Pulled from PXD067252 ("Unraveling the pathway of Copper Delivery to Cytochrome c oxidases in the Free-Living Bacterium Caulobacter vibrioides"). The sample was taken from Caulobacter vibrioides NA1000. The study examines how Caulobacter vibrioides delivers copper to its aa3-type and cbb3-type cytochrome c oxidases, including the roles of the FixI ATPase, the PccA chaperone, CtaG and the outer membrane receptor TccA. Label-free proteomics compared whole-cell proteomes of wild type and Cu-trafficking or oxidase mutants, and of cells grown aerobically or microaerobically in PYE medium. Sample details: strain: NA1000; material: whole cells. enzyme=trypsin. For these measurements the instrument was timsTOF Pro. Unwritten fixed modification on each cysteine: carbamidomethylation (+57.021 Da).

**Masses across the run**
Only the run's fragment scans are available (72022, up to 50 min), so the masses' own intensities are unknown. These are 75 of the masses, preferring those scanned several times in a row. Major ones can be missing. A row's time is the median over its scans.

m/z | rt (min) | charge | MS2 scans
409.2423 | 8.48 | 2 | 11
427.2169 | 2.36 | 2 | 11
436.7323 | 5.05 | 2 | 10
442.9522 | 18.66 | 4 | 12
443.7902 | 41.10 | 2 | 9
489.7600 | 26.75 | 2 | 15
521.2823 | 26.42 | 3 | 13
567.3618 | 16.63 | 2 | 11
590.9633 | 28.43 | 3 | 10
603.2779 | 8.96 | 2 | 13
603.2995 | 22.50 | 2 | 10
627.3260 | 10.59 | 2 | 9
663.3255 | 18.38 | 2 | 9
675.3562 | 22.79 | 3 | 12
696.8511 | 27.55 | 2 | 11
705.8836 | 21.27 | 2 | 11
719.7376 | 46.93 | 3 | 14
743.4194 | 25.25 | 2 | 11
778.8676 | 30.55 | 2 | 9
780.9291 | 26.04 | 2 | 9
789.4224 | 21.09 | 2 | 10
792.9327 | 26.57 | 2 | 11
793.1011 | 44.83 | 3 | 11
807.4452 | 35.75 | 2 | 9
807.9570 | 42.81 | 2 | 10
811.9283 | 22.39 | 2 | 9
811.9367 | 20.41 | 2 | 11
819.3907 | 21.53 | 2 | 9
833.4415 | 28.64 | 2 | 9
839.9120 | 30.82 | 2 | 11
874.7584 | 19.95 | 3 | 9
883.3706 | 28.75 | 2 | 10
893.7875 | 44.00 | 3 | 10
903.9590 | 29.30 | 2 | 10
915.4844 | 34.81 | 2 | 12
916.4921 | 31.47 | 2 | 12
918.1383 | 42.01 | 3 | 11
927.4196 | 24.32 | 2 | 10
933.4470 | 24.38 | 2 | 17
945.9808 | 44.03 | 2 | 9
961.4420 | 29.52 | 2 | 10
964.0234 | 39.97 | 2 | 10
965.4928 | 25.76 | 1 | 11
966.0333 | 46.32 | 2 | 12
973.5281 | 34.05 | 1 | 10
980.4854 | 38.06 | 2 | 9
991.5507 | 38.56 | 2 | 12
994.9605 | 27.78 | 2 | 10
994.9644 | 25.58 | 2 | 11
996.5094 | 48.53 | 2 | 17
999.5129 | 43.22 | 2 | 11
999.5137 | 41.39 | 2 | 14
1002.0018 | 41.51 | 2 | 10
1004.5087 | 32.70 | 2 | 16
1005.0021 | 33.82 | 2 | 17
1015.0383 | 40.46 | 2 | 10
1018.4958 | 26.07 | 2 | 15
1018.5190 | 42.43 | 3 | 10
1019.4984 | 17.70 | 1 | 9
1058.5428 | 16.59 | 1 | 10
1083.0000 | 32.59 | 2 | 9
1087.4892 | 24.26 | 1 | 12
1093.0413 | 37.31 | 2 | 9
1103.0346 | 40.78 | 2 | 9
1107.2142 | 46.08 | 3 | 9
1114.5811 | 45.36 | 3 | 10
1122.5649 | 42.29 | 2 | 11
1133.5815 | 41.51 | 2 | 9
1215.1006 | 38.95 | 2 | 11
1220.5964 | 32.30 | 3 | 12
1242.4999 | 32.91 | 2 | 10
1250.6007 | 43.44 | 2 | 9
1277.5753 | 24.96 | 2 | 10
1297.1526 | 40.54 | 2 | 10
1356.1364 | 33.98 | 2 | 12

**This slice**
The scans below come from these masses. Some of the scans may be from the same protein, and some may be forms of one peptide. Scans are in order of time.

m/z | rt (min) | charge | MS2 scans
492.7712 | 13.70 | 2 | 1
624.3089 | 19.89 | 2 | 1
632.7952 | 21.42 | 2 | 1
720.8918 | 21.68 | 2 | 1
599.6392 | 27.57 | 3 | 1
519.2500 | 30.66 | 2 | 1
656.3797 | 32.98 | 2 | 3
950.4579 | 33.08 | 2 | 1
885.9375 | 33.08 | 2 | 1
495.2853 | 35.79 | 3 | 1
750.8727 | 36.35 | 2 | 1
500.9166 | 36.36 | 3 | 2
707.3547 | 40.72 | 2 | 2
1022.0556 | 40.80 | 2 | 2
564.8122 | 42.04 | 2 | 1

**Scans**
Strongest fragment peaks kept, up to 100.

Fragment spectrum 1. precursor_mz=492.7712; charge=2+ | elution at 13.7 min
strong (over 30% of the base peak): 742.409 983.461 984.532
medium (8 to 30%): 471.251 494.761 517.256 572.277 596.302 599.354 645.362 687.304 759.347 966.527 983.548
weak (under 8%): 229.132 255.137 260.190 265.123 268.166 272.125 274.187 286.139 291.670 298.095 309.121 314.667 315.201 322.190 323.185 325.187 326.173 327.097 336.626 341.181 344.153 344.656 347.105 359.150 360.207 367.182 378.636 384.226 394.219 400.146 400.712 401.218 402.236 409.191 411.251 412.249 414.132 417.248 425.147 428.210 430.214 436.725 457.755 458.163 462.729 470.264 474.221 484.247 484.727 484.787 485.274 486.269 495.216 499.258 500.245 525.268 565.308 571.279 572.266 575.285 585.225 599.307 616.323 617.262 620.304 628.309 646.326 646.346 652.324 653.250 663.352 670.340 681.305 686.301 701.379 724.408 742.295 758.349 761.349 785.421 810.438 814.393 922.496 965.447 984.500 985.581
Peak annotations: 742.409 y7, 984.532 precursor, 596.302 internal PKDSPA, 645.362 y6, 517.256 y5, 525.268 internal PKDSP, 402.236 y4, 724.408 y7-H2O, 341.181 internal PKD, 499.258 y5-H2O, 652.324 b6-H2O, 315.201 y3, 384.226 y4-H2O, 314.667 y6-NH3++, 565.308 b5-H2O, 670.340 b6, 323.185 y6++
Candidate sequences:
1) ELPKDSPAK (prob. 98%)
From: Lysine exporter protein (CCNA_00029, A0A0H3C2K2)

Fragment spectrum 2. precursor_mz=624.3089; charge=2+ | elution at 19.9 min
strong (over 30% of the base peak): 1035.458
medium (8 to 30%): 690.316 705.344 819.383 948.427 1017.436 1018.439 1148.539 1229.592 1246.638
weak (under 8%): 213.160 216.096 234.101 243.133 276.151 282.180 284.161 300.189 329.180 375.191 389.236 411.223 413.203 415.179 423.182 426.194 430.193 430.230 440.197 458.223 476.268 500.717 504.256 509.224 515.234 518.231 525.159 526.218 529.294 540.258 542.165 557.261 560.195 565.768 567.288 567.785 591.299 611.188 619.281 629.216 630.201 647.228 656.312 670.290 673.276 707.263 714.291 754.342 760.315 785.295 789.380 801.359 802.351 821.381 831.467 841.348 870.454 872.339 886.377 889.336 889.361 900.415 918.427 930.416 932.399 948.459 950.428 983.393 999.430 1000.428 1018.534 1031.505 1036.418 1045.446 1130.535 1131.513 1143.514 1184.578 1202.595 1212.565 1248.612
Peak annotations: 1035.458 y9, 1148.539 y10, 819.383 y7, 948.427 y8, 705.344 y6, 1018.439 y9-NH3, 1017.436 y9-H2O, 591.299 y5, 476.268 y4, 1130.535 y10-H2O, 802.351 y7-NH3, 801.359 y7-H2O, 1131.513 y10-NH3, 565.768 y10-H2O++, 300.189 b3, 282.180 b3-H2O, 389.236 y3, 518.231 y9++, 930.416 y8-H2O, 213.160 b2, 243.133 internal LE, 509.224 y9-H2O++, 276.151 y2, 754.342 b7-H2O, 430.193 internal NDSL, 411.223 b4-H2O
Candidate sequences:
1) VLSENNDSLEK (prob. 99%)
From: DUF72 domain-containing protein (CCNA_03207, A0A0H3CBQ6)

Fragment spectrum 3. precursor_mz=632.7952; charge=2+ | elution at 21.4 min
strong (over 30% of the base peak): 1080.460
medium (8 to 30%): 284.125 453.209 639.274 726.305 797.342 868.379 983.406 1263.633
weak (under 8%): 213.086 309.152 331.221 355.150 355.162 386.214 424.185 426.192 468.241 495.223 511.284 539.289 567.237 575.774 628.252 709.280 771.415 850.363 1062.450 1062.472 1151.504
Peak annotations: 1080.460 y10, 726.305 y6, 868.379 y8, 797.342 y7, 983.406 y9, 284.125 internal APD, 453.209 y3, 639.274 y5, 1062.450 y10-H2O, 355.162 internal APDA, 1151.504 y11, 213.086 internal PD, 468.241 b5, 709.280 y6-NH3, 850.363 y8-H2O
Candidate sequences:
1) LAPDAASADYDR (prob. 99%)
From: glutathione transferase (CCNA_03185, A0A0H3CBN5)

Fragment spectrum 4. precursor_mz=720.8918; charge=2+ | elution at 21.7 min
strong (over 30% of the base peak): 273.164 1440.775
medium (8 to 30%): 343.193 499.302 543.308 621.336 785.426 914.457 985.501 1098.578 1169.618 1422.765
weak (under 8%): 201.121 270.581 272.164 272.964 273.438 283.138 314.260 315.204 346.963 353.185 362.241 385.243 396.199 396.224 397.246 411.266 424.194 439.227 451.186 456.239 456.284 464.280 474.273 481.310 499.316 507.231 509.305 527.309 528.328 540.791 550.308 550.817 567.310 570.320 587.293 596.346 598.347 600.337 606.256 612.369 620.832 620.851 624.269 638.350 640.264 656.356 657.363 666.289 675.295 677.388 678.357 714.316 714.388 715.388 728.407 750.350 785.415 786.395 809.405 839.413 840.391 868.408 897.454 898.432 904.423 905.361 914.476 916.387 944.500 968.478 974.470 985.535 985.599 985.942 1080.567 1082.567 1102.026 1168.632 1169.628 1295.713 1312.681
Peak annotations: 1440.775 precursor, 985.501 y9, 785.426 y7, 343.193 b4, 499.302 y4, 1098.578 y10, 456.284 b5, 914.476 y8, 362.241 y3, 201.121 b2, 1080.567 y10-H2O, 315.204 a4, 677.388 y13++, 600.337 y5, 540.791 y10-H2O++, 638.350 b7-H2O, 272.164 b3, 424.194 internal ANTH, 620.832 y12++, 656.356 b7, 509.305 b6-H2O, 968.478 y9-NH3, 527.309 b6, 897.454 y8-NH3, 1169.628 y11, 714.388 y6
Candidate sequences:
1) SLAALAEANTHSKK (prob. 99%)
From: PHB granule-associated protein, phasin2 (CCNA_02242, A0A0H3CBK2)

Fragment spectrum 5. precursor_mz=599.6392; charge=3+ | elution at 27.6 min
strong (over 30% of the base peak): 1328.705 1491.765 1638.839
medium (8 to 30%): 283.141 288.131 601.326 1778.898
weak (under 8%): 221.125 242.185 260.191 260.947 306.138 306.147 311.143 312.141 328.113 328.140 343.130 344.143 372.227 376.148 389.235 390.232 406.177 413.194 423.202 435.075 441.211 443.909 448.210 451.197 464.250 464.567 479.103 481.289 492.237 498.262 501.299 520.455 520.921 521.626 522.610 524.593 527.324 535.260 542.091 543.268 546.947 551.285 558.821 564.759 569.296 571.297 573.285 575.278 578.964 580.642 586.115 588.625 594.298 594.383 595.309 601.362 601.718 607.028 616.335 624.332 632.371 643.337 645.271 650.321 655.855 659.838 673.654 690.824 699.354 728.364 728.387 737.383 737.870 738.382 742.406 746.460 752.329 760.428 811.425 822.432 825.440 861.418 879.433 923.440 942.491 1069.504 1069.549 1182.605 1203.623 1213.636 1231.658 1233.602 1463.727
Peak annotations: 1328.705 y11, 1638.839 y13, 1491.765 y12, 288.131 b3-H2O, 558.821 y9++, 328.113 internal PDD, 616.335 y10++, 451.197 b4-H2O, 501.299 y8++, 655.855 y11-H2O++, 742.406 y6-H2O, 1213.636 y10-H2O, 1231.658 y10, 737.383 y12-H2O++, 760.428 y6, 389.235 y3, 242.185 y2-H2O, 569.296 internal PDDLK, 632.371 y5, 737.870 y12-NH3++, 306.147 b3
Candidate sequences:
1) GTFYPDDLKQKDELK (prob. 99%)
From: DUF72 domain-containing protein (CCNA_03207, A0A0H3CBQ6)

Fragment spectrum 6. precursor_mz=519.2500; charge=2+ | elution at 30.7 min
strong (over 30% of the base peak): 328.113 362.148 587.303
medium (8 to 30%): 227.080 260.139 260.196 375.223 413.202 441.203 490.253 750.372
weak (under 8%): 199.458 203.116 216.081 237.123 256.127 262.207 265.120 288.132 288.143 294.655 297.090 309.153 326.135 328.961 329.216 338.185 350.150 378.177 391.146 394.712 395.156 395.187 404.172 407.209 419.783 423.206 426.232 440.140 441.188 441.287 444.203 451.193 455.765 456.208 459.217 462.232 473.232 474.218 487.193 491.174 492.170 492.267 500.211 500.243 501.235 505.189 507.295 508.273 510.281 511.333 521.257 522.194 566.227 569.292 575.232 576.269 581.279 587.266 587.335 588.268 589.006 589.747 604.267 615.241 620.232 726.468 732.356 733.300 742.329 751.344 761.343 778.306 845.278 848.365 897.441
Peak annotations: 587.303 y5, 328.113 internal PDD, 490.253 y4, 750.372 y6, 375.223 y3, 260.139 a3, 260.196 y2, 491.174 internal YPDD, 569.292 y5-H2O, 732.356 y6-H2O, 451.193 b4, 288.132 b3, 778.306 b7, 473.232 y4-NH3, 897.441 y7
Candidate sequences:
1) GT(-h2o)FYPDDLK (prob. 90%)
From: DUF72 domain-containing protein (CCNA_03207, A0A0H3CBQ6)

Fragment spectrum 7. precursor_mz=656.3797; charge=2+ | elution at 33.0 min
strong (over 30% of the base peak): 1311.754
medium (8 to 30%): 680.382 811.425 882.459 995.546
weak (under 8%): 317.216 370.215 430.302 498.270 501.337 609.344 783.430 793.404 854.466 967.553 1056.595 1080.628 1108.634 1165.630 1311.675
Peak annotations: 1311.754 precursor, 882.459 b9, 995.546 b10, 680.382 b7, 811.425 b8, 1108.634 b11, 609.344 b6, 967.553 a10, 430.302 y4, 317.216 y3, 854.466 a9, 1080.628 a11, 498.270 b10++, 783.430 a8, 501.337 y5, 1165.630 b12, 1056.595 y11, 370.215 b3, 793.404 b8-H2O
Candidate sequences:
1) VRNPAAAMALIGK (prob. 99%)
From: DUF72 domain-containing protein (CCNA_03207, A0A0H3CBQ6)

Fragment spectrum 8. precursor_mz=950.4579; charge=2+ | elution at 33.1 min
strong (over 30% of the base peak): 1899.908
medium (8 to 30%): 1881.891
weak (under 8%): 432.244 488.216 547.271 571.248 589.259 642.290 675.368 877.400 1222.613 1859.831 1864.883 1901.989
Peak annotations: 1899.908 precursor, 675.368 y6, 488.216 b4-H2O, 589.259 b5-H2O, 1222.613 y11, 547.271 y5, 432.244 y4, 877.400 b16++
Candidate sequences:
1) EQFTTASNQAFKDGVEK (prob. 90%)
From: PHB granule-associated protein, phasin2 (CCNA_02242, A0A0H3CBK2)

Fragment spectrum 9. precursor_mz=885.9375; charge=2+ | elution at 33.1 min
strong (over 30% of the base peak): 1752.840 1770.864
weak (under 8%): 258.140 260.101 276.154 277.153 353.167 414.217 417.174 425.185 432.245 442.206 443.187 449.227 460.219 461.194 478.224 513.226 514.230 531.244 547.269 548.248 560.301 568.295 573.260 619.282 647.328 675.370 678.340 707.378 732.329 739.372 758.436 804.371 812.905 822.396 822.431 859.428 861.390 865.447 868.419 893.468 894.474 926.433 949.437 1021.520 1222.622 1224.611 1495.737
Compared with scan 8, this peptide measures about 129.04 Da lighter. Shared peaks include scan 8's y4, y5, y6 and y11.
Peak annotations: 1770.864 precursor, 1495.737 b14, 547.269 y5, 619.282 b6-NH3, 432.245 y4, 949.437 b9, 675.370 y6, 861.390 b8-NH3, 276.154 y2, 460.219 b4-H2O, 1021.520 y9, 893.468 y8, 568.295 y10++, 822.431 y7, 732.329 b7-H2O, 739.372 y14-H2O++, 1222.622 y11, 804.371 b15-NH3++, 478.224 b4, 258.140 y2-H2O, 812.905 y15-H2O++, 1224.611 b11, 647.328 y12++, 461.194 b4-NH3
Candidate sequences:
1) QFTTASNQAFKDGVEK (prob. 99%)
From: PHB granule-associated protein, phasin2 (CCNA_02242, A0A0H3CBK2)

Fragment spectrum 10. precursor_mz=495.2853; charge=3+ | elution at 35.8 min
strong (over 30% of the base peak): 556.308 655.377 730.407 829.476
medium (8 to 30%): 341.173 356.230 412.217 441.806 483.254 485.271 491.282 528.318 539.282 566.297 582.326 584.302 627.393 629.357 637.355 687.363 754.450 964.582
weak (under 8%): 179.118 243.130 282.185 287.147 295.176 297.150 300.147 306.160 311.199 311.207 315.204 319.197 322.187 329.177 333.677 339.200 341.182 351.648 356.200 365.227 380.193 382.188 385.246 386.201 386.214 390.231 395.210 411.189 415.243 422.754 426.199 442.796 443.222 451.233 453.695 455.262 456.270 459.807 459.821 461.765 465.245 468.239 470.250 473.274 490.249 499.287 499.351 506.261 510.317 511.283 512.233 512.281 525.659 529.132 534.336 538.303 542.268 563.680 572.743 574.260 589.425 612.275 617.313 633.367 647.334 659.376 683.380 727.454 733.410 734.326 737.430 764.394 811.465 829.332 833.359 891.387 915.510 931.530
Peak annotations: 730.407 y8, 556.308 b5, 655.377 b6, 829.476 y9, 539.282 b5-NH3, 356.230 b3, 485.271 b4, 754.450 b7, 341.182 internal ASVT(-h2o), 473.274 y5, 339.200 b3-NH3, 319.197 y3, 538.303 b5-H2O, 390.231 y4, 468.239 b4-NH3, 659.376 y7, 455.262 y5-H2O, 811.465 y9-H2O, 415.243 y9++
Candidate sequences:
1) KNLEAVVASVT(-h2o)AATK (prob. 50%)
2) KNLEAVVAS(-h2o)VTAATK (prob. 35%)
From: PHB granule-associated protein, phasin2 (CCNA_02242, A0A0H3CBK2)

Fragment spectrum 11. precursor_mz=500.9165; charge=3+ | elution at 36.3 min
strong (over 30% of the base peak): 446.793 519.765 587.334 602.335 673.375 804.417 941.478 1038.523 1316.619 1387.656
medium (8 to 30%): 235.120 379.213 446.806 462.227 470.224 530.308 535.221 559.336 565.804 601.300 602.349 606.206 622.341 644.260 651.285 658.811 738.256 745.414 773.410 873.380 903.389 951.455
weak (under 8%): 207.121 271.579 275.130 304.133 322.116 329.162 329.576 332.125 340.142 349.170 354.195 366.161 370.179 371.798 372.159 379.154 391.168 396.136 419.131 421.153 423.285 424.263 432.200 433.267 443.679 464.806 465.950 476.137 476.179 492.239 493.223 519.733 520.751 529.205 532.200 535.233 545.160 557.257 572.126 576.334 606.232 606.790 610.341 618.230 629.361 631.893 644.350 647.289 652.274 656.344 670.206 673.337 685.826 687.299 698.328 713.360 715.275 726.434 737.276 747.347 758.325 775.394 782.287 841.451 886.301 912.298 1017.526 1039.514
Peak annotations: 1038.523 y9, 941.478 y8, 673.375 y6, 1387.656 y12, 804.417 y7, 519.765 y9++, 602.335 y5, 1316.619 y11, 601.300 y10++, 658.811 y11++, 235.120 internal PH, 366.161 internal PHM, 349.170 b6++, 685.826 y12-NH3++, 656.344 y6-NH3, 340.142 internal HMA, 329.162 internal AAW
Candidate sequences:
1) LADYPHMAAWIGR (prob. 99%)
From: glutathione transferase (CCNA_03185, A0A0H3CBN5)

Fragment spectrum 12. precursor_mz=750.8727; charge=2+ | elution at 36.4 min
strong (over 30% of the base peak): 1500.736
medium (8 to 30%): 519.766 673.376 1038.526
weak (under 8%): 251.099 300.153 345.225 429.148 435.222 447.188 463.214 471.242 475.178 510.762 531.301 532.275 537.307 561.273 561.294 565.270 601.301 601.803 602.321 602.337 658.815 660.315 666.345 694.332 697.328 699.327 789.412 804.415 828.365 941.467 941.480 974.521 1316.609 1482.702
The same neutral mass as scan 11, at another charge and at about the same time. Recurring here: scan 11's y6, y7, y8, y9, y9++, y10++, y11 and y11++.
Peak annotations: 1500.736 precursor, 1038.526 y9, 519.766 y9++, 673.376 y6, 435.222 a4, 300.153 b3, 804.415 y7, 1316.609 y11, 471.242 y8++, 658.815 y11++, 602.337 y5, 601.803 y10++ M+1, 694.332 y12++, 601.301 y10++, 828.365 b7, 697.328 b6, 941.480 y8, 531.301 y4, 345.225 y3, 463.214 b4, 447.188 internal ADYP
Candidate sequences:
1) LADYPHMAAWIGR (prob. 99%)
From: glutathione transferase (CCNA_03185, A0A0H3CBN5)

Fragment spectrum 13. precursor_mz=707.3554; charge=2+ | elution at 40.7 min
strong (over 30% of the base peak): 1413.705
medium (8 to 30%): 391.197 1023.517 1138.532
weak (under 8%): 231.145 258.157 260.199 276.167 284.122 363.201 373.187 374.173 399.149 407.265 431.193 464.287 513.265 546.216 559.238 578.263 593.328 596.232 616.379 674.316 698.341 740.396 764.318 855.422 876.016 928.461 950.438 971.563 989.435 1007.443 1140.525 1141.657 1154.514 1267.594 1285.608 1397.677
Peak annotations: 1413.705 precursor, 1023.517 y9, 391.197 b3, 1138.532 y10, 740.396 y6, 698.341 precursor-H2O++, 674.316 b6, 276.167 b2, 464.287 y4, 1285.608 y11, 1007.443 b9, 855.422 y7, 593.328 y5, 284.122 internal DPA, 258.157 b2-H2O, 1154.514 b10, 407.265 y3, 260.199 y2, 373.187 b3-H2O, 374.173 b3-NH3, 399.149 internal DPAD, 431.193 internal FDPA, 1267.594 b11, 363.201 a3, 989.435 b9-H2O
Candidate sequences:
1) KFDPADFEGFLK (prob. 99%)
From: DUF72 domain-containing protein (CCNA_03207, A0A0H3CBQ6)

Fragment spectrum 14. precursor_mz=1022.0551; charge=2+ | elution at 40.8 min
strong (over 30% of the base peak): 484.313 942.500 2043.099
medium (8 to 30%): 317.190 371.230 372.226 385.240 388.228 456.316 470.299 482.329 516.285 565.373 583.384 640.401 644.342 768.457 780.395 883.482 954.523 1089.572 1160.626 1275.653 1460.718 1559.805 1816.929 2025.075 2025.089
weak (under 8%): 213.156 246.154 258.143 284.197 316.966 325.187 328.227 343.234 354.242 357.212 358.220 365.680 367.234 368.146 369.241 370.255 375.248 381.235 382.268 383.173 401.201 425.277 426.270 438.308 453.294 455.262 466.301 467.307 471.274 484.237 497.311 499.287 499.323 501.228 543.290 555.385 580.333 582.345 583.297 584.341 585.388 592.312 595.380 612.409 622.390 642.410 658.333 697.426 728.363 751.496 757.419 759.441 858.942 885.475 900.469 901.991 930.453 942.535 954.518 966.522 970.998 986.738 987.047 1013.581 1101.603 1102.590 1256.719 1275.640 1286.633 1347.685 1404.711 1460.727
Peak annotations: 2043.099 precursor, 484.313 b5, 942.500 y9, 583.384 b6, 644.342 y6, 388.228 y4, 768.457 b9, 456.316 a5, 371.230 internal LTGV, 1816.929 y19, 1160.626 y11, 516.285 y5, 640.401 b7, 1089.572 y10, 954.523 b11, 317.190 y3, 565.373 b6-H2O, 883.482 b10, 1559.805 y16, 780.395 y16++, 385.240 b4, 697.426 b8, 1460.727 y15, 367.234 b4-H2O, 885.475 y8, 757.419 y7, 1275.640 y12, 555.385 a6, 622.390 b7-H2O, 357.212 internal TGVV, 246.154 y2, 258.143 internal TGV, 328.227 b3, 466.301 b5-H2O, 612.409 a7, 900.469 y19-NH3++, 1101.603 b12
Candidate sequences:
1) LLTGVVGGADAFGQLQQAAAR (prob. 99%)
From: von Willebrand factor type A domain protein (CCNA_00602, A0A0H3C444)

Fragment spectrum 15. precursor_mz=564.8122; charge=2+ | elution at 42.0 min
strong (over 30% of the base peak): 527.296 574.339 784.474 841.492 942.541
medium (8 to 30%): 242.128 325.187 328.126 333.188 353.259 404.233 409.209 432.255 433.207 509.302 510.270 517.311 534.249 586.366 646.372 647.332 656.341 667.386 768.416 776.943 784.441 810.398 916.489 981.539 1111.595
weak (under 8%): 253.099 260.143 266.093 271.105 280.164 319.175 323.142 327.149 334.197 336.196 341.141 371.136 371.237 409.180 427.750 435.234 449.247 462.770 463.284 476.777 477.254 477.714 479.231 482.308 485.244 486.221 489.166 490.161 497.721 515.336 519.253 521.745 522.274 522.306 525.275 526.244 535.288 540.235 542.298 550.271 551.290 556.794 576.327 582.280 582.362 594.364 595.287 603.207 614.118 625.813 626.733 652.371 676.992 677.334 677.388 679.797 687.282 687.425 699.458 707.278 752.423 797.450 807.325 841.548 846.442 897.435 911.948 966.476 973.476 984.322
Peak annotations: 841.492 y8, 784.474 y7, 574.339 y5, 942.541 y9, 404.233 y3, 325.187 internal GPLG, 333.188 y2, 517.311 y4, 687.425 y6, 260.143 a2, 327.149 b3-H2O, 462.770 y9-H2O++
Candidate sequences:
1) WTGPLGLAWK (prob. 99%)
From: von Willebrand factor type A domain protein (CCNA_00602, A0A0H3C444)

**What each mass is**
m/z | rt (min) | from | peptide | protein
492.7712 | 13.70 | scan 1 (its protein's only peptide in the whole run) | ELPKDSPAK | Lysine exporter protein (A0A0H3C2K2) (rests on one peptide)
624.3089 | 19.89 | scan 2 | VLSENNDSLEK | DUF72 domain-containing protein (A0A0H3CBQ6)
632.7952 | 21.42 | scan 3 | LAPDAASADYDR | glutathione transferase (A0A0H3CBN5)
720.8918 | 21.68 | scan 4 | SLAALAEANTHSKK | PHB granule-associated protein, phasin2 (A0A0H3CBK2)
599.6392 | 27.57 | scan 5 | GTFYPDDLKQKDELK | DUF72 domain-containing protein (A0A0H3CBQ6)
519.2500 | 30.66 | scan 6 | GT(-h2o)FYPDDLK | DUF72 domain-containing protein (A0A0H3CBQ6)
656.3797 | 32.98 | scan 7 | VRNPAAAMALIGK | DUF72 domain-containing protein (A0A0H3CBQ6)
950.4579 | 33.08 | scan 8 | EQFTTASNQAFKDGVEK | PHB granule-associated protein, phasin2 (A0A0H3CBK2)
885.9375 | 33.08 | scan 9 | QFTTASNQAFKDGVEK | PHB granule-associated protein, phasin2 (A0A0H3CBK2)
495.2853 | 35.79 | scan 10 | KNLEAVVASVT(-h2o)AATK (site uncertain) | PHB granule-associated protein, phasin2 (A0A0H3CBK2)
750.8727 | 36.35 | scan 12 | LADYPHMAAWIGR | glutathione transferase (A0A0H3CBN5)
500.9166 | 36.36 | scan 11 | LADYPHMAAWIGR | glutathione transferase (A0A0H3CBN5)
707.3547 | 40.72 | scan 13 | KFDPADFEGFLK | DUF72 domain-containing protein (A0A0H3CBQ6)
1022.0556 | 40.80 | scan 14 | LLTGVVGGADAFGQLQQAAAR | von Willebrand factor type A domain protein (A0A0H3C444)
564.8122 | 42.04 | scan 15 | WTGPLGLAWK | von Willebrand factor type A domain protein (A0A0H3C444)

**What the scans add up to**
- Scans 2, 5, 6, 7 and 13: 5 peptides of DUF72 domain-containing protein (CCNA_03207, A0A0H3CBQ6). These scans cover residues 44-58, 108-118, 143-154 and 260-272 of its 275 residues.
- Scans 3, 11 and 12: 2 peptides of glutathione transferase (CCNA_03185, A0A0H3CBN5). These scans cover residues 82-93 and 175-187 of its 208 residues.
- Scans 4, 8, 9 and 10: 4 peptides of PHB granule-associated protein, phasin2 (CCNA_02242, A0A0H3CBK2). These scans cover residues 12-56 of its 144 residues.
- Scans 14 and 15: 2 peptides of von Willebrand factor type A domain protein (CCNA_00602, A0A0H3C444). These scans cover residues 139-148 and 286-306 of its 437 residues.